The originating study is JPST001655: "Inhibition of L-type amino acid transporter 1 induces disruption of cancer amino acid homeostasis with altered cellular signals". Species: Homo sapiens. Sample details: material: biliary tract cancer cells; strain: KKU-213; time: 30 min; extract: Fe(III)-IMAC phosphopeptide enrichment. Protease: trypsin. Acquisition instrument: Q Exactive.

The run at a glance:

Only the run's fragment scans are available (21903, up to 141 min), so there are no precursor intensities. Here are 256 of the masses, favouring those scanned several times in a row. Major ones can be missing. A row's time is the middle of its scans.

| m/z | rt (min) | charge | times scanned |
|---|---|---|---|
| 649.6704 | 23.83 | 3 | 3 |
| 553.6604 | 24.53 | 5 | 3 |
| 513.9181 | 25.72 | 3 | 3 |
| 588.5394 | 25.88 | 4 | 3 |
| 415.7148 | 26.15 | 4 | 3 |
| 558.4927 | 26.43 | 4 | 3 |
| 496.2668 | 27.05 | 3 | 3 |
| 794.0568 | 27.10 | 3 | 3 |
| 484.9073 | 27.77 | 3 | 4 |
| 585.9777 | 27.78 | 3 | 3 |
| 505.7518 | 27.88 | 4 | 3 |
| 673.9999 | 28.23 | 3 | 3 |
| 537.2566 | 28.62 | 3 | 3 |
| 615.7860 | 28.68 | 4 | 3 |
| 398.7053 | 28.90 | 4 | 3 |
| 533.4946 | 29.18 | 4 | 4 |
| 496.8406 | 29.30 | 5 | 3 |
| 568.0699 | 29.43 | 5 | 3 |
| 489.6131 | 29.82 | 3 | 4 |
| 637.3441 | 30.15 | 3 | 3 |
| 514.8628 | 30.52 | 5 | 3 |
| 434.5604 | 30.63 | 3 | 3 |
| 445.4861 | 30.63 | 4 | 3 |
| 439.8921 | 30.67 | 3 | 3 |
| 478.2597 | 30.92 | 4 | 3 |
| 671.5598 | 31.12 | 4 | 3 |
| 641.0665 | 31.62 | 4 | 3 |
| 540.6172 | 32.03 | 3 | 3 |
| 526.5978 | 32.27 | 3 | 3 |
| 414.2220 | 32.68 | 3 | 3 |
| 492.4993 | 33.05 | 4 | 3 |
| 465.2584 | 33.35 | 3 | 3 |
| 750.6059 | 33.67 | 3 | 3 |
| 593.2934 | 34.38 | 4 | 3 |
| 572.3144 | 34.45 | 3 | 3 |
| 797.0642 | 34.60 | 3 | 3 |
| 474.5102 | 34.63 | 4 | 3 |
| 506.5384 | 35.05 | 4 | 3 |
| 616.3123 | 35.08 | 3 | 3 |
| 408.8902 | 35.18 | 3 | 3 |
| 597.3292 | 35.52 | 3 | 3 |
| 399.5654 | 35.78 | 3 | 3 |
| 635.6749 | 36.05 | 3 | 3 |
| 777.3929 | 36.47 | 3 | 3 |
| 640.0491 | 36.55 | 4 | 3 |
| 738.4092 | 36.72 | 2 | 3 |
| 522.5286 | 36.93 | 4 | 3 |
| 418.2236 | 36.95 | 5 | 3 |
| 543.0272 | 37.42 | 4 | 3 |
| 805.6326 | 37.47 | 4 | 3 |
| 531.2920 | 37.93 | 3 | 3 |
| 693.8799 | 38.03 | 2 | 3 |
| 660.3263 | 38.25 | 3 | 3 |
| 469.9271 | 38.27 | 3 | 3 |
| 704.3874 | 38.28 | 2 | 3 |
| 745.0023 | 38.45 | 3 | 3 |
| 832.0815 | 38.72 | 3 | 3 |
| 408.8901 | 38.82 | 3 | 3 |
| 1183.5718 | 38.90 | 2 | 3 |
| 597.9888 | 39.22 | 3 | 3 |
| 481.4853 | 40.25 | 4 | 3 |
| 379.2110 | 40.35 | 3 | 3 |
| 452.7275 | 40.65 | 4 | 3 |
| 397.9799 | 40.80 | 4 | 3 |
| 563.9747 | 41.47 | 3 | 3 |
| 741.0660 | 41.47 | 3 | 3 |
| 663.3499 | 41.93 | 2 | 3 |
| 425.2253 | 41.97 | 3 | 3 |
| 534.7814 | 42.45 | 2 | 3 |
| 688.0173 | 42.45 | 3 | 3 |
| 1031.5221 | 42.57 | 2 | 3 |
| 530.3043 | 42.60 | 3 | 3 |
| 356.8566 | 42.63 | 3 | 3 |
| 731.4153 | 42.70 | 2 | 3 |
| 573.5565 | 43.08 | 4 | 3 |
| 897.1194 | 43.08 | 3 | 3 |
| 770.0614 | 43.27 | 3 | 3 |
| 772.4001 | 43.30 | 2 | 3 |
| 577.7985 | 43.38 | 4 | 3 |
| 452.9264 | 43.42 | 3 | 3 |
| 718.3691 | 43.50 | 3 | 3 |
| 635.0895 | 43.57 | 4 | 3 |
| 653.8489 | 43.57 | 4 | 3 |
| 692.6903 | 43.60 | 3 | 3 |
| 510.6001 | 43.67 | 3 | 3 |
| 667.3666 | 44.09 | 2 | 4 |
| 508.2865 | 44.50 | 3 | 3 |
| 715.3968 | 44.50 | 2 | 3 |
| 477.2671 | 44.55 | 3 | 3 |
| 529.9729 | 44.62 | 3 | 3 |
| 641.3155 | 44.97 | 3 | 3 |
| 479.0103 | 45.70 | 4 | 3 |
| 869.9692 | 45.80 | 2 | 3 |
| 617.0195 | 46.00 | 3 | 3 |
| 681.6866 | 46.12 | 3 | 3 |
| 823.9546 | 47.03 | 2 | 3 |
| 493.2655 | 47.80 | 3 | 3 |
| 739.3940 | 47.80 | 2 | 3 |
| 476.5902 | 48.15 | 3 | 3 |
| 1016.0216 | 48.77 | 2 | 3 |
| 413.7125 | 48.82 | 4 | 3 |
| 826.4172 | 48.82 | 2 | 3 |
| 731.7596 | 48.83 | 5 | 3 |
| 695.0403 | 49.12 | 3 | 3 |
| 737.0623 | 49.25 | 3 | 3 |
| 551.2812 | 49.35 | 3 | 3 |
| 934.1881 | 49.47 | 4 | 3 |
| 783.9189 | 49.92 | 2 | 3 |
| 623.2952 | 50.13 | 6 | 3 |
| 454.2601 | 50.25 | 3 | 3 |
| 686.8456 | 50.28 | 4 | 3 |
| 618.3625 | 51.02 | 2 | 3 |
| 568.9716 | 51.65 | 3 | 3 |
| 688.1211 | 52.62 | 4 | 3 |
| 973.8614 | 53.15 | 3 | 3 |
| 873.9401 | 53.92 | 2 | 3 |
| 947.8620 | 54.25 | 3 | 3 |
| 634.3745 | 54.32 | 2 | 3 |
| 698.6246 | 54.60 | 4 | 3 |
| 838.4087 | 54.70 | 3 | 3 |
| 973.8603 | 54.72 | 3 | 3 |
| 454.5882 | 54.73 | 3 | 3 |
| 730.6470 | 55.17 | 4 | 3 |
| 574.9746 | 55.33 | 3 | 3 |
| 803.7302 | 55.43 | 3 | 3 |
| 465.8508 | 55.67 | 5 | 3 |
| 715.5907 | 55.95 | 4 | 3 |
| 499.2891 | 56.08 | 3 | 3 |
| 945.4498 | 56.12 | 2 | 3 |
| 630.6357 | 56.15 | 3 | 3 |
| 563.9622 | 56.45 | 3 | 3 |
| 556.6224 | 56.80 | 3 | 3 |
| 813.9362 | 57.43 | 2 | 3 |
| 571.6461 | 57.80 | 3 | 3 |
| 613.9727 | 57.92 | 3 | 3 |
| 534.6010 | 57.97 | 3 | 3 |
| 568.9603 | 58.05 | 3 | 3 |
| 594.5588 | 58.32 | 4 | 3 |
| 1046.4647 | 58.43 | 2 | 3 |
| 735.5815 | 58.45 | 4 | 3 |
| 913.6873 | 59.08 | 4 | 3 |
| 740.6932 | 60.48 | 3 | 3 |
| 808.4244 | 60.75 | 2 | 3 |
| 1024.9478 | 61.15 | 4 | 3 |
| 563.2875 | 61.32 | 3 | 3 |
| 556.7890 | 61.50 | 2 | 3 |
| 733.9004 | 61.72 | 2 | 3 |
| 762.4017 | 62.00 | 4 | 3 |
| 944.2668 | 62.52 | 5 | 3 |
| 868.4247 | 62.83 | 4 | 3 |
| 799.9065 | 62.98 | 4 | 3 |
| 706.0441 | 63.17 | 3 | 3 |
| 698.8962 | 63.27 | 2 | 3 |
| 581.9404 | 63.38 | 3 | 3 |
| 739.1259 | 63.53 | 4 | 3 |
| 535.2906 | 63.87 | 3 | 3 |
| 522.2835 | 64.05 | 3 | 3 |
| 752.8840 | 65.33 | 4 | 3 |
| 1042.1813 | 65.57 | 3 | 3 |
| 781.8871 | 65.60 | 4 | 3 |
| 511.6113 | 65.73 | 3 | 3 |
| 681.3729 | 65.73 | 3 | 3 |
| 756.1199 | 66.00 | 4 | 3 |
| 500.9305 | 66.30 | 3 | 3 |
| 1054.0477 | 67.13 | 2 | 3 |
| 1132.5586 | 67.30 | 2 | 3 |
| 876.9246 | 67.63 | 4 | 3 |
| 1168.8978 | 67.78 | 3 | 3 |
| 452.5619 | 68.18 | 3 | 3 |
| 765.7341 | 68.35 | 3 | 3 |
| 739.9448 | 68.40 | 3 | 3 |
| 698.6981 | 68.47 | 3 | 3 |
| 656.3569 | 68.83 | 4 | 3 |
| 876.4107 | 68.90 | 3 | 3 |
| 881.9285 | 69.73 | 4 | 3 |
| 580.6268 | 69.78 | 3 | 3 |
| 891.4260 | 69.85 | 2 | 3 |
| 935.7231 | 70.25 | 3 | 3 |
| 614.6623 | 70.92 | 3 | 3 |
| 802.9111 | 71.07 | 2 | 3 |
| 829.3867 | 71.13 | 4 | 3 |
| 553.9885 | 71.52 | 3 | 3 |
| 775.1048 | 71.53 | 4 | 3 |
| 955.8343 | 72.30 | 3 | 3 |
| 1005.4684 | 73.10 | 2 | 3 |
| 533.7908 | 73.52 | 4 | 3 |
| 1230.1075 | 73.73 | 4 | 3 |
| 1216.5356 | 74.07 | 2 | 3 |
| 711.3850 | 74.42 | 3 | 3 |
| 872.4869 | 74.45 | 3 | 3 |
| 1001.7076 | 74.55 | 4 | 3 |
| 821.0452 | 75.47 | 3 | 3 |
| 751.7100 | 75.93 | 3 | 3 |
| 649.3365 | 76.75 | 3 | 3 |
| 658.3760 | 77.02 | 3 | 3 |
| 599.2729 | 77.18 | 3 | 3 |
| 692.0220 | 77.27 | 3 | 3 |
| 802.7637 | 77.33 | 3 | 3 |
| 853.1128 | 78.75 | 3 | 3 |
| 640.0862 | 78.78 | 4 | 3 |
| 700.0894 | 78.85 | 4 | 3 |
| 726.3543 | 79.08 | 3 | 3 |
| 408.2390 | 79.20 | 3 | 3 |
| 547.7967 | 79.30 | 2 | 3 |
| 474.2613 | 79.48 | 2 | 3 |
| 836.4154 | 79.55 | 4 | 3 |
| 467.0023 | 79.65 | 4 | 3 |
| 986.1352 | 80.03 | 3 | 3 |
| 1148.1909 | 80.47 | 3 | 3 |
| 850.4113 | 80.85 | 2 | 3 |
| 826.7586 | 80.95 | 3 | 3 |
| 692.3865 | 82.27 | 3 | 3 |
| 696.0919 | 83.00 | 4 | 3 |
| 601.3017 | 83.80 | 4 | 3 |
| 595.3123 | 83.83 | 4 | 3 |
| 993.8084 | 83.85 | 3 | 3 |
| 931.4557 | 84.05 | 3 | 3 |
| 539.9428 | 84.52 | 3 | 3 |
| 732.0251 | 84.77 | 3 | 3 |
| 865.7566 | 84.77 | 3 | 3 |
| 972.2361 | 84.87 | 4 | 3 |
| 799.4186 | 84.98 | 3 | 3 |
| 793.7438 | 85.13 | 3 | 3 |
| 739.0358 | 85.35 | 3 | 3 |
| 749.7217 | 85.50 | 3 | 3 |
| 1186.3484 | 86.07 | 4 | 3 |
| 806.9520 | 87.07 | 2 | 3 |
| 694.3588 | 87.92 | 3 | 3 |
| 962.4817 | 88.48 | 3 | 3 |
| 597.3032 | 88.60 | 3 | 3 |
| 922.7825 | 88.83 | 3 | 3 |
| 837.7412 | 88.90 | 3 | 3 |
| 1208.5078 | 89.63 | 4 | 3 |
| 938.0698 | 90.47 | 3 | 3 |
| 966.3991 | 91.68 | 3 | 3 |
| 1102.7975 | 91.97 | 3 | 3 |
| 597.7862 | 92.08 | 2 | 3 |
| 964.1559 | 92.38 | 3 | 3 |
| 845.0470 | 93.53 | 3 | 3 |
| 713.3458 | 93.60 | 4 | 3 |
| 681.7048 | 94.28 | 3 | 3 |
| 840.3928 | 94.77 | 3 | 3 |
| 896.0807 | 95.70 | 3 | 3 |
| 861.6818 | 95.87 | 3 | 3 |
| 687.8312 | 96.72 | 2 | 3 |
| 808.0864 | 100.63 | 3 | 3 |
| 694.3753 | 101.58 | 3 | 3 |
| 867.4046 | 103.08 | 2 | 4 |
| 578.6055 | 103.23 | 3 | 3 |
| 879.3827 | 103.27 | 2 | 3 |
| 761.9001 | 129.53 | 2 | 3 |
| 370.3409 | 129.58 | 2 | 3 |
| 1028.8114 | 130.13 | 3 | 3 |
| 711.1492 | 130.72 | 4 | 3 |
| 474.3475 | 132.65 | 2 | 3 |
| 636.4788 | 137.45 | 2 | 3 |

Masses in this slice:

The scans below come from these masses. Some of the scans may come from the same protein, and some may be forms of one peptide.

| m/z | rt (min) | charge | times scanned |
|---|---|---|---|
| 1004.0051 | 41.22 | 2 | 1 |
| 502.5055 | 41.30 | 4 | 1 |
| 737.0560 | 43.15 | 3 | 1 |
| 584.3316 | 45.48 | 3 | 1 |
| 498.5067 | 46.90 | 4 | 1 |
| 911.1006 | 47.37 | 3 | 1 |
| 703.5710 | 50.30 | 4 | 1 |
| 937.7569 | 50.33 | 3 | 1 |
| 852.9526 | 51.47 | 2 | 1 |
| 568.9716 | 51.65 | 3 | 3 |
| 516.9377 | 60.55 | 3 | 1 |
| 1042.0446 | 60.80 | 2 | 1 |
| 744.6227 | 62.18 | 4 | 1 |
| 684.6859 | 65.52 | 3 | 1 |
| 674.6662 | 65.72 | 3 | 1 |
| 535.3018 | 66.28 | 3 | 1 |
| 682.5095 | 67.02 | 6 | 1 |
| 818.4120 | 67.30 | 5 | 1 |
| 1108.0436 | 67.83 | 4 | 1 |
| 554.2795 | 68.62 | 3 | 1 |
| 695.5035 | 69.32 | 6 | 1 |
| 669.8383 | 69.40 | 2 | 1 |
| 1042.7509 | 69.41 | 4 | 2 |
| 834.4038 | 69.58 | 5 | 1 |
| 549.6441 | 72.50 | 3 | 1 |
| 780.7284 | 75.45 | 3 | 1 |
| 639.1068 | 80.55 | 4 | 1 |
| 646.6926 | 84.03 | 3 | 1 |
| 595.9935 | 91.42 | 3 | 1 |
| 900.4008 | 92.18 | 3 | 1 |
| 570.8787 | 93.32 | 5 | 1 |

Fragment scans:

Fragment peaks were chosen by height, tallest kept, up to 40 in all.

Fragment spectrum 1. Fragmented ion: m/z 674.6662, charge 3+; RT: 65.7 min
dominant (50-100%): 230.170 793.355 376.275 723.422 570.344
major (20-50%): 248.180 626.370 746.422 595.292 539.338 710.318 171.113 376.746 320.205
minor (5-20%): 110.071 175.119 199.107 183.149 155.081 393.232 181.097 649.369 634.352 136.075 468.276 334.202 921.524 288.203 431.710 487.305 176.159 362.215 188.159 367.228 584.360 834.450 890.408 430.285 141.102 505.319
Candidate: [TMT6plex]-YSDDT[Phospho]PLPTPSYK[TMT6plex]
Posterior probability: 99%
From: Pre-mRNA-splicing factor ATP-dependent RNA helicase PRP16 (DHX38, Q92620)
Identified fragments: {"imm Y": 136.075, "PT-CO internal": 171.113, "PT-H2O internal": 181.097, "PT internal": 199.107, "cleaved tag": 230.170, "y4^2": 362.215, "y1": 376.275, "b1": 393.232, "y2": 539.338, "b3": 595.292, "y3": 626.370, "b4": 710.318, "y4": 723.422, "b5-H3PO4": 793.355, "b6-H3PO4": 890.408, "y6": 921.524}

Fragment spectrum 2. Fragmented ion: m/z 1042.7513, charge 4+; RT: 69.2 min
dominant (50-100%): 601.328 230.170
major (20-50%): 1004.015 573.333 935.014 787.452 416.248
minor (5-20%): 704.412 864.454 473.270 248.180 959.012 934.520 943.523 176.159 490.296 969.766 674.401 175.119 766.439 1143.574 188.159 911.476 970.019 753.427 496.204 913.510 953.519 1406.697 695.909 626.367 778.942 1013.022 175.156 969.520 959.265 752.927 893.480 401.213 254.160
Candidate: [TMT6plex]-WGQPPS[Phospho]PT[Phospho]PVPRPPDADPNTPS[Phospho]PK[TMT6plex]PLEGRPER
Posterior probability: 55%
Other contenders: [TMT6plex]-WGQPPS[Phospho]PTPVPRPPDADPNT[Phospho]PS[Phospho]PK[TMT6plex]PLEGRPER [25%]
These differ only in where the modification sits.
From: Chromodomain-helicase-DNA-binding protein 4 (CHD4, Q14839), if the peptide is right
Identified fragments (best match): {"y1": 175.119, "cleaved tag": 230.170, "PR internal": 254.160, "y3": 401.213, "b1": 416.248, "b2": 473.270, "PPDAD internal": 496.204, "a3": 573.333, "b3": 601.328, "y10-NH3^2": 695.909, "y10^2": 704.412, "y12-H3PO4^2": 787.452, "b6-H3PO4": 864.454, "y15-H3PO4^2": 943.523, "y8": 953.519}

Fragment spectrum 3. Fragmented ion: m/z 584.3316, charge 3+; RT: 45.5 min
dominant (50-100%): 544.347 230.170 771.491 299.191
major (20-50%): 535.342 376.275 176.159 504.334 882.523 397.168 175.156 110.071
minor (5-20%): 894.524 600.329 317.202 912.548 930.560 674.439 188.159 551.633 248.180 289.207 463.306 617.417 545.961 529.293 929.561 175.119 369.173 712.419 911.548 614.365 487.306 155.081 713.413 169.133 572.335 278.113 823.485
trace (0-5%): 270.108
Candidate: [TMT6plex]-SGPEPLQEGPGPK[TMT6plex]
Posterior probability: 30%
From: Coronin-7 (CORO7, P57737), if the peptide is right
Identified fragments: {"cleaved tag": 230.170, "a1": 289.207, "b1": 317.202, "y1": 376.275, "b4": 600.329}

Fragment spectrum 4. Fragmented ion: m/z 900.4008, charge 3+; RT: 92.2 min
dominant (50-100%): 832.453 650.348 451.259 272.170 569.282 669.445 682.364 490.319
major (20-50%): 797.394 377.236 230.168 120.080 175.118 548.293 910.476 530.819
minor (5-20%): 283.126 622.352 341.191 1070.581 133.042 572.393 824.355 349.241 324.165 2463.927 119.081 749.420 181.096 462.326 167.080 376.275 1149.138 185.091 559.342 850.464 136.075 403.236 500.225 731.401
Candidate: [TMT6plex]-FIC[Carbamidomethyl]VTPTTC[Carbamidomethyl]S[Phospho]NTIDLPMS[Phospho]PR
Posterior probability: 30%
Other contenders: [TMT6plex]-FIC[Carbamidomethyl]VTPTT[Phospho]C[Carbamidomethyl]SNTIDLPMS[Phospho]PR [25%]; [TMT6plex]-FIC[Carbamidomethyl]VTPT[Phospho]TC[Carbamidomethyl]SNTIDLPMS[Phospho]PR [20%]; [TMT6plex]-FIC[Carbamidomethyl]VTPTTC[Carbamidomethyl]SNT[Phospho]IDLPMS[Phospho]PR [15%]
These differ only in where the modification sits.
From: Signal transducer and activator of transcription 3 (STAT3, P40763)
Identified fragments (best match): {"imm F": 120.080, "imm C(cam)": 133.042, "y1": 175.118, "cleaved tag": 230.168, "y2": 272.170, "y3-H3PO4": 341.191, "a1": 349.241, "b1": 377.236, "a2": 462.326, "b2": 490.319, "y5-H3PO4": 569.282, "a3": 622.352, "b3": 650.348, "y6-H3PO4": 682.364, "b4-H2O": 731.401, "b4": 749.420, "y7-H3PO4": 797.394, "b5-H2O": 832.453, "b5": 850.464, "y8-H3PO4": 910.476}

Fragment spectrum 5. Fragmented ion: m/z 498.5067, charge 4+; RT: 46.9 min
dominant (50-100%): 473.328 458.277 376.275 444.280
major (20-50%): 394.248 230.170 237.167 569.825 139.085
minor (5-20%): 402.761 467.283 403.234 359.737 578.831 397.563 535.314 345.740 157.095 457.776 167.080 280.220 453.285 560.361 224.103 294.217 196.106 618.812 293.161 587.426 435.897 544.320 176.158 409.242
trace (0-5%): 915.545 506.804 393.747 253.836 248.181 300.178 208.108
Candidate: [TMT6plex]-K[TMT6plex]MS[Phospho]QPGS[Phospho]PSPK[TMT6plex]
Posterior probability: 75%
Other contenders: [TMT6plex]-K[TMT6plex]MS[Phospho]QPGSPS[Phospho]PK[TMT6plex] [20%]
These differ only in where the modification sits.
From: Chromodomain-helicase-DNA-binding protein 4 (CHD4, Q14839)
Identified fragments (best match): {"cleaved tag": 230.170, "y2^2": 237.167, "b1^2": 294.217, "b2^2": 359.737, "y1": 376.275, "b3-H3PO4^2": 394.248, "b4-H3PO4^2": 458.277, "y2": 473.328, "b5-H3PO4^2": 506.804, "b6-H3PO4^2": 535.314, "y3": 560.361, "b1": 587.426, "b7-H3PO4^2": 618.812, "b4-H3PO4": 915.545}

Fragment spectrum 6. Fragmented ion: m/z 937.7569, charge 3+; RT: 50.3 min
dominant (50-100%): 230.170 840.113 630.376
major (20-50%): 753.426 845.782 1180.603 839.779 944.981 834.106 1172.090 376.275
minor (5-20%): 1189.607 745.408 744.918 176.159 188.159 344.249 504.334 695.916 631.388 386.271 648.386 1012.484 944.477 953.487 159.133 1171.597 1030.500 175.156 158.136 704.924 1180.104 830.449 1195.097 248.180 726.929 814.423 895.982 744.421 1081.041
Candidate: [TMT6plex]-RQINYK[TMT6plex]EDS[Phospho]ES[Phospho]DGS[Phospho]QK[TMT6plex]
Posterior probability: 95%
From: Remodeling and spacing factor 1 (RSF1, Q96T23)
Identified fragments: {"cleaved tag": 230.170, "y1": 376.275, "b1": 386.271, "y2": 504.334, "y4-H3PO4": 630.376, "b6^2": 631.388, "b7^2": 695.916, "b8-H2O^2": 744.421, "b8-NH3^2": 744.918, "y5-H3PO4": 745.408, "b8^2": 753.426}

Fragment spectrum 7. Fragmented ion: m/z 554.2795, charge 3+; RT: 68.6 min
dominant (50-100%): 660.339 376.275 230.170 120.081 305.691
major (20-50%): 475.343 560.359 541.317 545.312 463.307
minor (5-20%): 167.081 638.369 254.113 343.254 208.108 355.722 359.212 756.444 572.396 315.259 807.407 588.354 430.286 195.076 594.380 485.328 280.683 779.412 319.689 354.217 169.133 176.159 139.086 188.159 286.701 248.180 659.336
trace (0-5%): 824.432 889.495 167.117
Candidate: [TMT6plex]-LSDDFDS[Phospho]PVK[TMT6plex]
Posterior probability: 99%
From: Remodeling and spacing factor 1 (RSF1, Q96T23)
Identified fragments: {"imm F": 120.081, "cleaved tag": 230.170, "y3^2": 286.701, "a1": 315.259, "b1": 343.254, "y1": 376.275, "b2": 430.286, "y2": 475.343, "b3": 545.312, "y3": 572.396, "b4": 660.339, "y5-H3PO4": 756.444, "a5": 779.412, "b5": 807.407}

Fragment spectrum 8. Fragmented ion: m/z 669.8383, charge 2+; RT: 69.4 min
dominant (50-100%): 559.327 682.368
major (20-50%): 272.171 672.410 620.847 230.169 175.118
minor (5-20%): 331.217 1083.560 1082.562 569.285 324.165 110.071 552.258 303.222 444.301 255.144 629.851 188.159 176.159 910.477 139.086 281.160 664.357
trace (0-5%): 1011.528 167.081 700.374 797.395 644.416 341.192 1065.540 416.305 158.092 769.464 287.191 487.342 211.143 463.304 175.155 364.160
Candidate: [TMT6plex]-TIDLPMS[Phospho]PR
Posterior probability: 99%
From: Signal transducer and activator of transcription 3 (STAT3, P40763)
Identified fragments: {"y1-NH3": 158.092, "y1": 175.118, "LP internal": 211.143, "cleaved tag": 230.169, "y2-NH3": 255.144, "y2": 272.171, "a1": 303.222, "b1": 331.217, "y3-H3PO4": 341.192, "a2": 416.305, "b2": 444.301, "b3": 559.327, "y5-H3PO4": 569.285, "precursor-H3PO4^2": 620.847, "a4": 644.416, "b4": 672.410, "y6-H3PO4": 682.368, "b5": 769.464, "y7-H3PO4": 797.395, "y8-H3PO4": 910.477}

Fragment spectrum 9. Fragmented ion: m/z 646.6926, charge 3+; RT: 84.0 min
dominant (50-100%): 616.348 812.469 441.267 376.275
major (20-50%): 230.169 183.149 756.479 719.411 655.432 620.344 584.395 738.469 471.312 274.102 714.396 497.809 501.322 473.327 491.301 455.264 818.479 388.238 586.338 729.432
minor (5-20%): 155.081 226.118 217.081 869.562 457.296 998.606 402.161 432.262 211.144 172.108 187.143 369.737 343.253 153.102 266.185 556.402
Candidate: [TMT6plex]-SAIDLT[Phospho]PIVVEDK[TMT6plex]
Posterior probability: 99%
From: Chromodomain-helicase-DNA-binding protein 4 (CHD4, Q14839)
Identified fragments: {"PI-CO internal": 183.149, "PI internal": 211.144, "cleaved tag": 230.169, "y1": 376.275, "b2": 388.238, "IVVE internal": 441.267, "a3": 473.327, "y2": 491.301, "b3": 501.322, "b4": 616.348, "y3": 620.344, "y4": 719.411, "b5": 729.432, "b6-H3PO4": 812.469, "y5": 818.479}

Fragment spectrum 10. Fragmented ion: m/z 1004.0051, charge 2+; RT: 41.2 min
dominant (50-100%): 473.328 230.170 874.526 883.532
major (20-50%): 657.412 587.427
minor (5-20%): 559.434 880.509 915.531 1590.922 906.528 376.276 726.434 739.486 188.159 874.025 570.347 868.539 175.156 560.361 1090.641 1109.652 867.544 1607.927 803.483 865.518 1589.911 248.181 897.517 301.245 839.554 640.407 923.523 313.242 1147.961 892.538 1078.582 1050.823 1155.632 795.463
Candidate: [TMT6plex]-K[TMT6plex]M[Oxidation]S[Phospho]QPGS[Phospho]PSPK[TMT6plex]
Posterior probability: 99%
From: Chromodomain-helicase-DNA-binding protein 4 (CHD4, Q14839)
Identified fragments: {"cleaved tag": 230.170, "y1": 376.276, "y2": 473.328, "a1": 559.434, "y3": 560.361, "b1": 587.427, "y4": 657.412, "y5-H3PO4": 726.434, "b3-H3PO4": 803.483, "y7-H3PO4": 880.509}

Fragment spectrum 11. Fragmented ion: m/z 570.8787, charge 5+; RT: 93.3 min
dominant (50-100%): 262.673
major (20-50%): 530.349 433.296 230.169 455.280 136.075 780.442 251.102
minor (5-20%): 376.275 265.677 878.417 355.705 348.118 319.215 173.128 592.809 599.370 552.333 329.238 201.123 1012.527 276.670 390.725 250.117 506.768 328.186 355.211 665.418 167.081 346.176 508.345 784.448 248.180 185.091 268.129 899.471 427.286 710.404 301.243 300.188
Candidate: [TMT6plex]-VGS[Phospho]PLDYSLVDLPSTNGQS[Phospho]PGK[TMT6plex] selected as M+1
Posterior probability: 90%
From: Remodeling and spacing factor 1 (RSF1, Q96T23)
Identified fragments: {"imm Y": 136.075, "PS-H2O internal": 167.081, "SL-CO internal": 173.128, "PS internal": 185.091, "SL internal": 201.123, "cleaved tag": 230.169, "YS internal": 251.102, "y3^2": 265.677, "y4-H3PO4^2": 300.188, "a1": 301.243, "LVD internal": 328.186, "b1": 329.238, "y1": 376.275, "y2": 433.296, "b3-H3PO4": 455.280, "y3": 530.349, "b4-H3PO4": 552.333, "y4-H3PO4": 599.370, "b5-H3PO4": 665.418, "b6-H3PO4": 780.442, "y6-H3PO4": 784.448, "b6": 878.417}

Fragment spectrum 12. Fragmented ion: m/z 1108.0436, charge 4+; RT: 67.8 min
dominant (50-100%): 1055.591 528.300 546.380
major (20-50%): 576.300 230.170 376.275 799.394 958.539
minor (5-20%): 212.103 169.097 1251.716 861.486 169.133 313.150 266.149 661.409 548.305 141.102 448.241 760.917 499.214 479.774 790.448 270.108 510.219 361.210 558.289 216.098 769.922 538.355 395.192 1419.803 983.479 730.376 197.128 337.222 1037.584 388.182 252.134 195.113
Candidate: [TMT6plex]-MSQPGS[Phospho]PSPK[TMT6plex]TPTPSTPGDTQPNT[Phospho]PAPVPPAEDGIK[TMT6plex]
Posterior probability: 20%
Other contenders: [TMT6plex]-MSQPGS[Phospho]PSPK[TMT6plex]TPTPST[Phospho]PGDTQPNTPAPVPPAEDGIK[TMT6plex] [15%]; [TMT6plex]-MSQPGS[Phospho]PSPK[TMT6plex]TPT[Phospho]PSTPGDTQPNTPAPVPPAEDGIK[TMT6plex] [15%]; [TMT6plex]-MSQPGS[Phospho]PSPK[TMT6plex]TPTPS[Phospho]TPGDTQPNTPAPVPPAEDGIK[TMT6plex] [5%]
These differ only in where the modification sits.
From: Chromodomain-helicase-DNA-binding protein 4 (CHD4, Q14839), if the peptide is right
Identified fragments (best match): {"PA-CO internal": 141.102, "PA internal": 169.097, "PV-CO internal": 169.133, "PP internal": 195.113, "PV internal": 197.128, "PN internal": 212.103, "SQ internal": 216.098, "cleaved tag": 230.170, "PAP internal": 266.149, "PGD internal": 270.108, "SQP internal": 313.150, "b1": 361.210, "y1": 376.275, "PPAE internal": 395.192, "b2": 448.241, "y7^2": 479.774, "PGDTQ internal": 499.214, "PPAED internal": 510.219, "y8^2": 528.300, "y3": 546.380, "a3": 548.305, "b3-H2O": 558.289, "b3": 576.300, "y4": 661.409, "b5": 730.376, "b11-H3PO4^2": 769.922, "y5": 790.448, "b6-H3PO4": 799.394, "y6": 861.486, "y7": 958.539, "b8-H3PO4": 983.479, "y8-H2O": 1037.584, "y8": 1055.591, "y10": 1251.716, "y12": 1419.803}

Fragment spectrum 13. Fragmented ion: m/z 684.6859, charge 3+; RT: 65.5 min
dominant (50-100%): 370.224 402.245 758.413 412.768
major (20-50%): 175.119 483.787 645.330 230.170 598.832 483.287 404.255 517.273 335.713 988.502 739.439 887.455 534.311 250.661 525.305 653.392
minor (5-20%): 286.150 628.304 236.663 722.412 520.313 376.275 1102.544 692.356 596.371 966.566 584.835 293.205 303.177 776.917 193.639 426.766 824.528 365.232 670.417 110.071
Candidate: [TMT6plex]-RNLGS[Phospho]INTELQDVQR
Posterior probability: 99%
From: Vesicle-trafficking protein SEC22b (SEC22B, O75396)
Identified fragments: {"y1": 175.119, "b1^2": 193.639, "cleaved tag": 230.170, "b2^2": 250.661, "y2-NH3": 286.150, "y2": 303.177, "b4^2": 335.713, "b5-H3PO4^2": 370.224, "y3": 402.245, "b6-H3PO4^2": 426.766, "b2-NH3": 483.287, "b7-H3PO4^2": 483.787, "y4": 517.273, "b8-H3PO4^2": 534.311, "b3-NH3": 596.371, "b9-H3PO4^2": 598.832, "y5-NH3": 628.304, "y5": 645.330, "b4-NH3": 653.392, "b4": 670.417, "b5-H3PO4": 739.439, "y6": 758.413, "b12-H3PO4^2": 776.917, "y7": 887.455, "b7-H3PO4": 966.566, "y8": 988.502, "y9": 1102.544}

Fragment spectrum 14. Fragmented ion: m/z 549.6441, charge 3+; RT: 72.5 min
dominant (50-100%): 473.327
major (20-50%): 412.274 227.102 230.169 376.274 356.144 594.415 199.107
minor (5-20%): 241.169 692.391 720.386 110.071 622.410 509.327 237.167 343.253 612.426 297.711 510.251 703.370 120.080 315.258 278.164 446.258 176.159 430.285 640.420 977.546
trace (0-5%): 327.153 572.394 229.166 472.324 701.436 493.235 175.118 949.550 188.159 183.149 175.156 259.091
Candidate: [TMT6plex]-LS[Phospho]PIPEEVPK[TMT6plex]
Posterior probability: 99%
From: Remodeling and spacing factor 1 (RSF1, Q96T23)
Identified fragments: {"PE-CO internal": 199.107, "PE internal": 227.102, "cleaved tag": 230.169, "y2^2": 237.167, "EE internal": 259.091, "a1": 315.258, "b1": 343.253, "PEE internal": 356.144, "y1": 376.274, "b2-H3PO4": 412.274, "y2": 473.327, "b3-H3PO4": 509.327, "b2": 510.251, "y3": 572.394, "b4-H3PO4": 622.410, "a4": 692.391, "y4": 701.436, "b4": 720.386, "b7-H3PO4": 977.546}

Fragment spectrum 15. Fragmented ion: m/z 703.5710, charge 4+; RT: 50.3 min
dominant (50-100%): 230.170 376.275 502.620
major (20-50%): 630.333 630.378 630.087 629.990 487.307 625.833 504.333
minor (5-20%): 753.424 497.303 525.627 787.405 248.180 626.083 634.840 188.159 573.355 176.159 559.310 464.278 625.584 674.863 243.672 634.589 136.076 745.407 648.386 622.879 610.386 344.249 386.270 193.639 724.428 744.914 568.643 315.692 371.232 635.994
The same neutral mass as scan 6, in a different charge state and at about the same time. The peaks in common include scan 6's b1, b8^2, y1 and y2.
Candidate: [TMT6plex]-RQINYK[TMT6plex]EDS[Phospho]ES[Phospho]DGS[Phospho]QK[TMT6plex]
Posterior probability: 90%
From: Remodeling and spacing factor 1 (RSF1, Q96T23)
Identified fragments: {"imm Y": 136.076, "b1^2": 193.639, "cleaved tag": 230.170, "y4-H3PO4^2": 315.692, "b4^2": 371.232, "y1": 376.275, "b1": 386.270, "b7^3": 464.278, "y2-NH3": 487.307, "b2-NH3": 497.303, "b8^3": 502.620, "y2": 504.333, "y3-H3PO4": 573.355, "b3-NH3": 610.386, "b6-NH3^2": 622.879, "y4-H3PO4": 630.378, "b4-NH3": 724.428, "b8-NH3^2": 744.914, "y5-H3PO4": 745.407, "b8^2": 753.424}

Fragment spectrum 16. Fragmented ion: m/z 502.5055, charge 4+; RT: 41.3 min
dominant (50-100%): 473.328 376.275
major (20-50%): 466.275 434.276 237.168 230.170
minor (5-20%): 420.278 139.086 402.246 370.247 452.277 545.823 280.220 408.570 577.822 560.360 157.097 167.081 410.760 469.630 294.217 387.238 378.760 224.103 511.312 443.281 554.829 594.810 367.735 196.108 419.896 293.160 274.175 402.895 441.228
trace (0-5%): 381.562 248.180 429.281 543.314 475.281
Same neutral mass as scan 10, in a different charge state and at about the same time. The peaks in common include that scan's y1, y2 and y3.
Candidate: [TMT6plex]-K[TMT6plex]M[Oxidation]S[Phospho]QPGS[Phospho]PSPK[TMT6plex]
Posterior probability: 90%
Other contenders: [TMT6plex]-K[TMT6plex]M[Oxidation]S[Phospho]QPGSPS[Phospho]PK[TMT6plex] [5%]
These differ only in where the modification sits.
From: Chromodomain-helicase-DNA-binding protein 4 (CHD4, Q14839)
Identified fragments (best match): {"cleaved tag": 230.170, "y2^2": 237.168, "b1^2": 294.217, "b2^2": 367.735, "y1": 376.275, "b3-H3PO4^2": 402.246, "b4-H3PO4^2": 466.275, "y2": 473.328, "b6-H3PO4^2": 543.314, "y3": 560.360}

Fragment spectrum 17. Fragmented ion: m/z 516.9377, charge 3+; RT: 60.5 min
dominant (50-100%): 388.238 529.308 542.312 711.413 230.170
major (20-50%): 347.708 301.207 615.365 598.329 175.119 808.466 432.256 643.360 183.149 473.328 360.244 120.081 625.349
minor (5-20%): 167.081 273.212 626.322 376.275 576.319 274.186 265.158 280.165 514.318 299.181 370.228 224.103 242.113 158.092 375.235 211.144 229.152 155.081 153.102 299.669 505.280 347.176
Candidate: [TMT6plex]-ASPGTPLS[Phospho]PGSLR
Posterior probability: 99%
From: Solute carrier organic anion transporter family member 4A1 (SLCO4A1, Q96BD0)
Identified fragments: {"PG internal": 155.081, "y1-NH3": 158.092, "y1": 175.119, "PL-CO internal": 183.149, "PL internal": 211.144, "SPG-H2O internal": 224.103, "cleaved tag": 230.170, "SPG internal": 242.113, "y5^2": 265.158, "a1": 273.212, "y6-H3PO4^2": 299.669, "b1": 301.207, "a2": 360.244, "b2-H2O": 370.228, "y3": 375.235, "b2": 388.238, "y4": 432.256, "a4": 514.318, "y5": 529.308, "b4": 542.312, "y6-H3PO4": 598.329, "a5": 615.365, "b5-H2O": 625.349, "b5": 643.360, "y7-H3PO4": 711.413, "y8-H3PO4": 808.466}

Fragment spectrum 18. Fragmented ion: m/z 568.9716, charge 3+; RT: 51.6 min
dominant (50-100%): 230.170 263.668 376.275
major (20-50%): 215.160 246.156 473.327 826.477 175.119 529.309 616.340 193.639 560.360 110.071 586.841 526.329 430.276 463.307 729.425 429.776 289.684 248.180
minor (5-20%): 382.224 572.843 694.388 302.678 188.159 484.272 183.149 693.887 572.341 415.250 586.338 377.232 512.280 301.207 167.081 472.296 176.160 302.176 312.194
Candidate: [TMT6plex]-RAS[Phospho]PGTPLSPGSLR
Posterior probability: 99%
From: Solute carrier organic anion transporter family member 4A1 (SLCO4A1, Q96BD0)
Identified fragments: {"y1": 175.119, "b1^2": 193.639, "cleaved tag": 230.170, "b3-H3PO4^2": 263.668, "b4-H3PO4^2": 312.194, "y5-NH3": 512.280, "b3-H3PO4": 526.329, "y5": 529.309, "y6": 616.340, "y7": 729.425, "y8": 826.477}

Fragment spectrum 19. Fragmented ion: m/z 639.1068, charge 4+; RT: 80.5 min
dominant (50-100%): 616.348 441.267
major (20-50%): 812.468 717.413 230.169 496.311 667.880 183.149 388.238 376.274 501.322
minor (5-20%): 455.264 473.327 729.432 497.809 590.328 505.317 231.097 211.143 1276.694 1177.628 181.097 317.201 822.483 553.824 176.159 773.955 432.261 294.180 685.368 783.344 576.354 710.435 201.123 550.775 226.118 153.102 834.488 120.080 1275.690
Compared with scan 9, this peptide measures about 615.34 Da heavier. Shared peaks include scan 9's b2, b3, b4, b5 and y1.
Candidate: [TMT6plex]-SAIDLT[Phospho]PIVVEDK[TMT6plex]EEK[TMT6plex]
Posterior probability: 99%
From: Chromodomain-helicase-DNA-binding protein 4 (CHD4, Q14839)
Identified fragments: {"PI-CO internal": 183.149, "PI internal": 211.143, "cleaved tag": 230.169, "b1": 317.201, "y1": 376.274, "b2": 388.238, "IVVE internal": 441.267, "a3": 473.327, "y4^2": 496.311, "b3": 501.322, "y2": 505.317, "y5^2": 553.824, "b4": 616.348, "y7^2": 667.880, "y8^2": 717.413, "b5": 729.432, "y9^2": 773.955, "b6-H3PO4": 812.468, "y10^2": 822.483}

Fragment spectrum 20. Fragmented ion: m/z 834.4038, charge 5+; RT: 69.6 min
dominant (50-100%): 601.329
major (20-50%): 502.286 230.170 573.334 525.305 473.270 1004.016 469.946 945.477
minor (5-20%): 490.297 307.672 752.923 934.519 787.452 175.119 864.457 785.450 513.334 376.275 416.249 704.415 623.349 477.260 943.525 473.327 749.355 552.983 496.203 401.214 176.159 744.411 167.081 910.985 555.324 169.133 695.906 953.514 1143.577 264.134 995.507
Candidate: [TMT6plex]-WGQPPS[Phospho]PTPVPRPPDADPNT[Phospho]PS[Phospho]PK[TMT6plex]PLEGRPER
Posterior probability: 55%
Other contenders: [TMT6plex]-WGQPPS[Phospho]PT[Phospho]PVPRPPDADPNTPS[Phospho]PK[TMT6plex]PLEGRPER [20%]; [TMT6plex]-WGQPPSPT[Phospho]PVPRPPDADPNT[Phospho]PS[Phospho]PK[TMT6plex]PLEGRPER [10%]
These differ only in where the modification sits.
From: Chromodomain-helicase-DNA-binding protein 4 (CHD4, Q14839)
Identified fragments (best match): {"y1": 175.119, "cleaved tag": 230.170, "y5^2": 307.672, "y3": 401.214, "b1": 416.249, "y10^3": 469.946, "b2": 473.270, "y8^2": 477.260, "PPDAD internal": 496.203, "a3": 573.334, "b3": 601.329, "y10-NH3^2": 695.906, "y10^2": 704.415, "y12-H3PO4^2": 787.452, "b6-H3PO4": 864.457, "b15-H3PO4^2": 910.985, "y8": 953.514, "b17-H3PO4^2": 1004.016}

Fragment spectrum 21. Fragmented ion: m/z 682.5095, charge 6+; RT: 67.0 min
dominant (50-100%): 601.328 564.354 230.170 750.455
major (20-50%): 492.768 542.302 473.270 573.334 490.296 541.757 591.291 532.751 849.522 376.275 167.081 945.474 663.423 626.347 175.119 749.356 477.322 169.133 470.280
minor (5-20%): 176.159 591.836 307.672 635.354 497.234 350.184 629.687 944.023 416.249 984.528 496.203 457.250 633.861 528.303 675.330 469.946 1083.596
Candidate: [TMT6plex]-WGQPPS[Phospho]PTPVPRPPDADPNTPS[Phospho]PK[TMT6plex]PLEGRPER selected as M+2
Posterior probability: 20%
Other contenders: [TMT6plex]-WGQPPS[Phospho]PT[Phospho]PVPRPPDADPNTPSPK[TMT6plex]PLEGRPER selected as M+2 [15%]; [TMT6plex]-WGQPPS[Phospho]PTPVPRPPDADPNT[Phospho]PSPK[TMT6plex]PLEGRPER selected as M+2 [10%]; [TMT6plex]-WGQPPSPT[Phospho]PVPRPPDADPNTPS[Phospho]PK[TMT6plex]PLEGRPER selected as M+2 [5%]
These differ only in where the modification sits.
From: Chromodomain-helicase-DNA-binding protein 4 (CHD4, Q14839), if the peptide is right
Identified fragments (best match): {"y1": 175.119, "cleaved tag": 230.170, "y5^2": 307.672, "b1": 416.249, "y10^3": 469.946, "y10^3 13C": 470.280, "b2": 473.270, "PPDAD internal": 496.203, "a3": 573.334, "b3": 601.328}

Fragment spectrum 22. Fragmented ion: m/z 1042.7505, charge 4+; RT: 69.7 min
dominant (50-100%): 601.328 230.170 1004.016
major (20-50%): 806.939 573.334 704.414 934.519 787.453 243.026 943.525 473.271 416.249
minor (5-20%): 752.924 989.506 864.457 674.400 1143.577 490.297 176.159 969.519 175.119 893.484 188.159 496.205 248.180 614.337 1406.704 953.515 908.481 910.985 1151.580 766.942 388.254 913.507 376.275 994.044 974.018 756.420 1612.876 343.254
Candidate: [TMT6plex]-WGQPPS[Phospho]PTPVPRPPDADPNT[Phospho]PS[Phospho]PK[TMT6plex]PLEGRPER
Posterior probability: 65%
Other contenders: [TMT6plex]-WGQPPSPT[Phospho]PVPRPPDADPNT[Phospho]PS[Phospho]PK[TMT6plex]PLEGRPER [10%]; [TMT6plex]-WGQPPS[Phospho]PT[Phospho]PVPRPPDADPNTPS[Phospho]PK[TMT6plex]PLEGRPER [5%]
These differ only in where the modification sits.
From: Chromodomain-helicase-DNA-binding protein 4 (CHD4, Q14839)
Identified fragments (best match): {"y1": 175.119, "cleaved tag": 230.170, "a1": 388.254, "b1": 416.249, "b2": 473.271, "PPDAD internal": 496.205, "a3": 573.334, "b3": 601.328, "y5": 614.337, "y10^2": 704.414, "b12-H3PO4^2": 756.420, "y12-H3PO4^2": 787.453, "b6-H3PO4": 864.457, "b15-H3PO4^2": 910.985, "y8": 953.515, "b17-H3PO4^2": 1004.016}

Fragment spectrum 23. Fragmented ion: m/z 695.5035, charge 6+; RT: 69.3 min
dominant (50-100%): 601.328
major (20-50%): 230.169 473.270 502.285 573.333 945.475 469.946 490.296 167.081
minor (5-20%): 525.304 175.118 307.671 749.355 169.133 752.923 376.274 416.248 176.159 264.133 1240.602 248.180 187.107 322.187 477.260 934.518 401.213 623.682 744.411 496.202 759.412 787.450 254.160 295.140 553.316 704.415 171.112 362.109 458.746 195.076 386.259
Candidate: [TMT6plex]-WGQPPS[Phospho]PTPVPRPPDADPNT[Phospho]PS[Phospho]PK[TMT6plex]PLEGRPER
Posterior probability: 45%
Other contenders: [TMT6plex]-WGQPPS[Phospho]PT[Phospho]PVPRPPDADPNTPS[Phospho]PK[TMT6plex]PLEGRPER [30%]; [TMT6plex]-WGQPPSPT[Phospho]PVPRPPDADPNT[Phospho]PS[Phospho]PK[TMT6plex]PLEGRPER [10%]
These differ only in where the modification sits.
From: Chromodomain-helicase-DNA-binding protein 4 (CHD4, Q14839)
Identified fragments (best match): {"y1": 175.118, "cleaved tag": 230.169, "PR internal": 254.160, "y5^2": 307.671, "PPS[Phospho] internal": 362.109, "y3": 401.213, "b1": 416.248, "y10^3": 469.946, "b2": 473.270, "y8^2": 477.260, "PPDAD internal": 496.202, "a3": 573.333, "b3": 601.328, "y10^2": 704.415, "y12-H3PO4^2": 787.450}

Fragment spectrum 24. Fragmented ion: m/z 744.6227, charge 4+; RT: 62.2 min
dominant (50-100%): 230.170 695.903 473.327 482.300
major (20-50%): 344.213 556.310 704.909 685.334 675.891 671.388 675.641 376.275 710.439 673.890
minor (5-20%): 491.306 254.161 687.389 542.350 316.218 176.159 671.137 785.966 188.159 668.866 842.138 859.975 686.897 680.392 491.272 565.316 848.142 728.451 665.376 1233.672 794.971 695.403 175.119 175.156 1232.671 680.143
Candidate: no confident match

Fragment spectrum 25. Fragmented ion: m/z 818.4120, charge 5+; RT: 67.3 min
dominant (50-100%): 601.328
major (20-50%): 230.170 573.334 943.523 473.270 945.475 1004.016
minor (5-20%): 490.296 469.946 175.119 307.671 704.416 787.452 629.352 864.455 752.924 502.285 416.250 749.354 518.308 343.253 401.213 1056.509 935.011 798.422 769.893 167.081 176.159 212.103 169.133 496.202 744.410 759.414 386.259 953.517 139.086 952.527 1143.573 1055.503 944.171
Candidate: [TMT6plex]-WGQPPS[Phospho]PTPVPRPPDADPNTPS[Phospho]PK[TMT6plex]PLEGRPER
Posterior probability: 65%
Other contenders: [TMT6plex]-WGQPPSPT[Phospho]PVPRPPDADPNTPS[Phospho]PK[TMT6plex]PLEGRPER [20%]
These differ only in where the modification sits.
From: Chromodomain-helicase-DNA-binding protein 4 (CHD4, Q14839)
Identified fragments (best match): {"y1": 175.119, "PN internal": 212.103, "cleaved tag": 230.170, "y5^2": 307.671, "y3": 401.213, "b1": 416.250, "y10^3": 469.946, "b2": 473.270, "PPDAD internal": 496.202, "a3": 573.334, "b3": 601.328, "y10^2": 704.416, "y12-H3PO4^2": 787.452, "b6-H3PO4": 864.455, "y15-H3PO4^2": 943.523, "y8": 953.517, "b17-H3PO4^2": 1004.016}

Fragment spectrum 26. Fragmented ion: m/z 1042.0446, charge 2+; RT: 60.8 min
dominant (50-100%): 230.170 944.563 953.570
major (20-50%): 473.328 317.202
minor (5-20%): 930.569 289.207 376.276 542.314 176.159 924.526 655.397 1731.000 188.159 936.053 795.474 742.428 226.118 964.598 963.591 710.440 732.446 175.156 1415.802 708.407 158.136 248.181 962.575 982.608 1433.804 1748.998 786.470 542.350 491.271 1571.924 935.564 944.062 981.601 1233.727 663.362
Candidate: [TMT6plex]-SPQLSLS[Phospho]PRPAS[Phospho]PK[TMT6plex]
Posterior probability: 98%
From: Protein Wiz (WIZ, O95785)
Identified fragments: {"cleaved tag": 230.170, "a1": 289.207, "b1": 317.202, "y1": 376.276, "y2": 473.328, "b3": 542.314, "y3-H3PO4": 542.350, "b4": 655.397, "y5-H3PO4": 710.440, "b5": 742.428, "b7-H3PO4": 924.526, "y7-H3PO4": 963.591, "y7-H3PO4 13C": 964.598}

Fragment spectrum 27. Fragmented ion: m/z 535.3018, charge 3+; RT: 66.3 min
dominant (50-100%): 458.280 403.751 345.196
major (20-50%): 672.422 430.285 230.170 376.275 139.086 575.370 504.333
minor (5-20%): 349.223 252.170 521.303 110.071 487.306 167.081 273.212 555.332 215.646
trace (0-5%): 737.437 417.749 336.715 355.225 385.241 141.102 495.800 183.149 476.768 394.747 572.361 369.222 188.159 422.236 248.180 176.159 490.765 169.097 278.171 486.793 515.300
Candidate: [TMT6plex]-DIPLS[Phospho]PPAQK[TMT6plex]
Posterior probability: 99%
From: Rho GTPase-activating protein 25 (ARHGAP25, P42331)
Identified fragments: {"PA-CO internal": 141.102, "PA internal": 169.097, "cleaved tag": 230.170, "y4^2": 336.715, "b1": 345.196, "y1": 376.275, "y5^2": 385.241, "a2": 430.285, "b2": 458.280, "y2-NH3": 487.306, "y2": 504.333, "b3": 555.332, "y3": 575.370, "y4": 672.422, "b5-H3PO4": 737.437}

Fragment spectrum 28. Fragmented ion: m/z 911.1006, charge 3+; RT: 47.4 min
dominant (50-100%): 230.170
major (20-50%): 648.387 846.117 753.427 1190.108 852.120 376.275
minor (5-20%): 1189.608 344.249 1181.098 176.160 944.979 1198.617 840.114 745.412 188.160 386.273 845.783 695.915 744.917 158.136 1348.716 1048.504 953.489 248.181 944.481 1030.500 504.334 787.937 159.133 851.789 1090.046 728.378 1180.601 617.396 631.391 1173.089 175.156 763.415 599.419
Compared with scan 6, this peptide measures about 79.97 Da lighter. Recurring here: scan 6's b1, b6^2, b7^2, b8^2, y1 and y2.
Candidate: [TMT6plex]-RQINYK[TMT6plex]EDS[Phospho]ES[Phospho]DGSQK[TMT6plex]
Posterior probability: 95%
From: Remodeling and spacing factor 1 (RSF1, Q96T23)
Identified fragments: {"cleaved tag": 230.170, "y1": 376.275, "b1": 386.273, "y2": 504.334, "a3": 599.419, "b6^2": 631.391, "y4": 648.387, "b7^2": 695.915, "b8-NH3^2": 744.917, "b8-NH3^2 13C": 745.412, "b8^2": 753.427, "y5": 763.415, "b9-H3PO4^2": 787.937}

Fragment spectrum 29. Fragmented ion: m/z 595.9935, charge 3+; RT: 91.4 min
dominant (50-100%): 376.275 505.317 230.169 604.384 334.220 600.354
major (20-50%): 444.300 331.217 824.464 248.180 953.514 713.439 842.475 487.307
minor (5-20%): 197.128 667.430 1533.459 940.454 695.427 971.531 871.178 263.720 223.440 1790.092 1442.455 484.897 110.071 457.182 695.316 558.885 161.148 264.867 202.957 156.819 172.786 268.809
Candidate: [TMT6plex]-TISS[Phospho]LEEIVEK[TMT6plex]
Posterior probability: 65%
Other contenders: [TMT6plex]-TIS[Phospho]SLEEIVEK[TMT6plex] [35%]
These differ only in where the modification sits.
From: Transmembrane protein 192 (TMEM192, Q8IY95)
Identified fragments (best match): {"cleaved tag": 230.169, "b1": 331.217, "y1": 376.275, "b2": 444.300, "y2-H2O": 487.307, "y2": 505.317, "b4-H3PO4": 600.354, "y3": 604.384, "b5-H3PO4": 713.439, "b6-H3PO4": 842.475, "b6": 940.454}

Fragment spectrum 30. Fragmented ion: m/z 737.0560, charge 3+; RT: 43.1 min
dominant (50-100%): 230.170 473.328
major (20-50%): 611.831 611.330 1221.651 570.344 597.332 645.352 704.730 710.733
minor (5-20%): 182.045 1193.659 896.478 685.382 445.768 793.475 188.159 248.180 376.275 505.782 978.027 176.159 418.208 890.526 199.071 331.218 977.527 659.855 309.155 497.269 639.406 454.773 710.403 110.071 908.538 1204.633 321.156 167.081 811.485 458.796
Candidate: [TMT6plex]-TQSRPGGPPNPPGPS[Phospho]PK[TMT6plex]
Posterior probability: 90%
From: Protein Wiz (WIZ, O95785)
Identified fragments: {"cleaved tag": 230.170, "PPN internal": 309.155, "b1": 331.218, "y1": 376.275, "y7-H3PO4^2": 445.768, "y2": 473.328, "b8-NH3^2": 497.269, "b8^2": 505.782, "b10^2": 611.330, "b10^2 13C": 611.831, "y4-H3PO4": 639.406, "b11^2": 659.855, "b4-NH3": 685.382, "y6-H3PO4": 793.475, "y7-H3PO4": 890.526, "b7-NH3": 896.478, "a10": 1193.659, "b10-NH3": 1204.633, "b10": 1221.651}

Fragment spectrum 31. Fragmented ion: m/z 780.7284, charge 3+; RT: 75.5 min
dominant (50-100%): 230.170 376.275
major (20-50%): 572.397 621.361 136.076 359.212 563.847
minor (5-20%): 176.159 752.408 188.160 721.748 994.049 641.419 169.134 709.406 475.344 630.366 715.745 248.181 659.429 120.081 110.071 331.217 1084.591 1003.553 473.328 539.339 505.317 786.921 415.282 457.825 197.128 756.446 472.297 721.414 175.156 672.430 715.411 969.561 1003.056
Against scan 7, this peptide measures about 679.35 Da heavier. Shared peaks include that scan's y1, y2 and y3.
Candidate: [TMT6plex]-EIK[TMT6plex]LS[Phospho]DDFDS[Phospho]PVK[TMT6plex]
Posterior probability: 99%
From: Remodeling and spacing factor 1 (RSF1, Q96T23)
Identified fragments: {"imm F": 120.081, "PV-CO internal": 169.134, "PV internal": 197.128, "cleaved tag": 230.170, "a1": 331.217, "b1": 359.212, "y1": 376.275, "b3^2": 415.282, "b2": 472.297, "y2": 475.344, "b6-H3PO4^2": 563.847, "y3": 572.397, "b7-H3PO4^2": 621.361, "y4-H3PO4": 641.419, "b9-H3PO4^2": 752.408, "y5-H3PO4": 756.446}

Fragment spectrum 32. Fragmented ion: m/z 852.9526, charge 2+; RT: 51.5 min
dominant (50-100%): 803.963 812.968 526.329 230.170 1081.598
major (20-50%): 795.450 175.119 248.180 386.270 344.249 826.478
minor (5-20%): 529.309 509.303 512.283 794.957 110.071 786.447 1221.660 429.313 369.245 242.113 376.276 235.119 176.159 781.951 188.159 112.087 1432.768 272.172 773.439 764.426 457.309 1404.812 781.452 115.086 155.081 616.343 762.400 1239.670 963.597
Same neutral mass as scan 18, in a different charge state and at about the same time. Recurring here: that scan's y1, y5, y6 and y8.
Candidate: [TMT6plex]-RAS[Phospho]PGTPLSPGSLR
Posterior probability: 99%
From: Solute carrier organic anion transporter family member 4A1 (SLCO4A1, Q96BD0)
Identified fragments: {"imm R-NH3": 112.087, "PG internal": 155.081, "y1": 175.119, "cleaved tag": 230.170, "SPG internal": 242.113, "b1": 386.270, "a2": 429.313, "b2": 457.309, "y5-NH3": 512.283, "b3-H3PO4": 526.329, "y5": 529.309, "y6": 616.343, "b6-H3PO4": 781.452, "precursor-H3PO4^2": 803.963, "y8": 826.478, "y11": 1081.598, "y13-H3PO4": 1221.660}

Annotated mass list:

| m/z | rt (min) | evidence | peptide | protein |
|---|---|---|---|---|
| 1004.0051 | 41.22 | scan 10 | [TMT6plex]-K[TMT6plex]M[Oxidation]S[Phospho]QPGS[Phospho]PSPK[TMT6plex] | CHD4 |
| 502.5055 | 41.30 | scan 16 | [TMT6plex]-K[TMT6plex]M[Oxidation]S[Phospho]QPGS[Phospho]PSPK[TMT6plex] (site uncertain) | CHD4 |
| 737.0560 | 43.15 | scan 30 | [TMT6plex]-TQSRPGGPPNPPGPS[Phospho]PK[TMT6plex] | WIZ |
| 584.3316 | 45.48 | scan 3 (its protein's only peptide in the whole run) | [TMT6plex]-SGPEPLQEGPGPK[TMT6plex] (only a guess) | CORO7, if the peptide is right (rests on one peptide) |
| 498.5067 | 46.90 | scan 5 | [TMT6plex]-K[TMT6plex]MS[Phospho]QPGS[Phospho]PSPK[TMT6plex] (site uncertain) | CHD4 |
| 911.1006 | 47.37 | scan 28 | [TMT6plex]-RQINYK[TMT6plex]EDS[Phospho]ES[Phospho]DGSQK[TMT6plex] | RSF1 |
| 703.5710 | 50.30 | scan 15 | [TMT6plex]-RQINYK[TMT6plex]EDS[Phospho]ES[Phospho]DGS[Phospho]QK[TMT6plex] | RSF1 |
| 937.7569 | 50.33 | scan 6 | [TMT6plex]-RQINYK[TMT6plex]EDS[Phospho]ES[Phospho]DGS[Phospho]QK[TMT6plex] | RSF1 |
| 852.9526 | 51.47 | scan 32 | [TMT6plex]-RAS[Phospho]PGTPLSPGSLR | SLCO4A1 |
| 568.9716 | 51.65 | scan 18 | [TMT6plex]-RAS[Phospho]PGTPLSPGSLR | SLCO4A1 |
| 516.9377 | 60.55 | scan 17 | [TMT6plex]-ASPGTPLS[Phospho]PGSLR | SLCO4A1 |
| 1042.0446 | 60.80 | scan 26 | [TMT6plex]-SPQLSLS[Phospho]PRPAS[Phospho]PK[TMT6plex] | WIZ |
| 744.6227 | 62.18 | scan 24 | not assigned | - |
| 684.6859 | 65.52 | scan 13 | [TMT6plex]-RNLGS[Phospho]INTELQDVQR | SEC22B |
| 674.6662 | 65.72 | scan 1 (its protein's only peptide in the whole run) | [TMT6plex]-YSDDT[Phospho]PLPTPSYK[TMT6plex] | DHX38 (rests on one peptide) |
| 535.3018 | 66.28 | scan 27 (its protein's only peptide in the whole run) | [TMT6plex]-DIPLS[Phospho]PPAQK[TMT6plex] | ARHGAP25 (rests on one peptide) |
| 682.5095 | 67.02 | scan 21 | [TMT6plex]-WGQPPS[Phospho]PTPVPRPPDADPNTPS[Phospho]PK[TMT6plex]PLEGRPER selected as M+2 (only a guess) | CHD4, if the peptide is right |
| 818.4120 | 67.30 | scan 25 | [TMT6plex]-WGQPPS[Phospho]PTPVPRPPDADPNTPS[Phospho]PK[TMT6plex]PLEGRPER (site uncertain) | CHD4 |
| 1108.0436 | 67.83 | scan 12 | [TMT6plex]-MSQPGS[Phospho]PSPK[TMT6plex]TPTPSTPGDTQPNT[Phospho]PAPVPPAEDGIK[TMT6plex] (only a guess) | CHD4, if the peptide is right |
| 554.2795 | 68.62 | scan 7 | [TMT6plex]-LSDDFDS[Phospho]PVK[TMT6plex] | RSF1 |
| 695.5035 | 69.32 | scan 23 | [TMT6plex]-WGQPPS[Phospho]PTPVPRPPDADPNT[Phospho]PS[Phospho]PK[TMT6plex]PLEGRPER (site uncertain) | CHD4 |
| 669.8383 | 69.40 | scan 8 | [TMT6plex]-TIDLPMS[Phospho]PR | STAT3 |
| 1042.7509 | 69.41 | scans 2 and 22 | [TMT6plex]-WGQPPS[Phospho]PTPVPRPPDADPNT[Phospho]PS[Phospho]PK[TMT6plex]PLEGRPER (site uncertain) | CHD4 |
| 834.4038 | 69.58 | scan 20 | [TMT6plex]-WGQPPS[Phospho]PTPVPRPPDADPNT[Phospho]PS[Phospho]PK[TMT6plex]PLEGRPER (site uncertain) | CHD4 |
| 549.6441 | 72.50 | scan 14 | [TMT6plex]-LS[Phospho]PIPEEVPK[TMT6plex] | RSF1 |
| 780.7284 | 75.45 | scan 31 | [TMT6plex]-EIK[TMT6plex]LS[Phospho]DDFDS[Phospho]PVK[TMT6plex] | RSF1 |
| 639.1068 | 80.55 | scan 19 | [TMT6plex]-SAIDLT[Phospho]PIVVEDK[TMT6plex]EEK[TMT6plex] | CHD4 |
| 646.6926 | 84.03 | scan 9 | [TMT6plex]-SAIDLT[Phospho]PIVVEDK[TMT6plex] | CHD4 |
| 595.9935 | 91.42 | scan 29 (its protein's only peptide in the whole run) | [TMT6plex]-TISS[Phospho]LEEIVEK[TMT6plex] (site uncertain) | TMEM192 (rests on one peptide) |
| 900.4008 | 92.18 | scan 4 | [TMT6plex]-FIC[Carbamidomethyl]VTPTTC[Carbamidomethyl]S[Phospho]NTIDLPMS[Phospho]PR (site uncertain) | STAT3 |
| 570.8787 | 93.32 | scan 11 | [TMT6plex]-VGS[Phospho]PLDYSLVDLPSTNGQS[Phospho]PGK[TMT6plex] selected as M+1 | RSF1 |

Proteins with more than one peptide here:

- Scans 4 and 8: 2 peptides of Signal transducer and activator of transcription 3 (STAT3, P40763). These scans cover residues 710-729 of its 770 residues.
- Scans 5, 9, 10, 16, 19, 20, 22, 23 and 25: 4 peptides of Chromodomain-helicase-DNA-binding protein 4 (CHD4, Q14839). These scans cover residues 510-541, 1529-1539 and 1648-1663 of its 1912 residues. Scans 2, 12 and 21 may belong here too.
- Scans 6, 7, 11, 14, 15, 28 and 31: 5 peptides of Remodeling and spacing factor 1 (RSF1, Q96T23). These scans cover residues 388-400, 603-612, 1213-1228 and 1357-1378 of its 1441 residues.
- Scans 17, 18 and 32: 2 peptides of Solute carrier organic anion transporter family member 4A1 (SLCO4A1, Q96BD0). These scans cover residues 32-45 of its 722 residues.
- Scans 26 and 30: 2 peptides of Protein Wiz (WIZ, O95785). These scans cover residues 1006-1019 and 1092-1108 of its 1651 residues.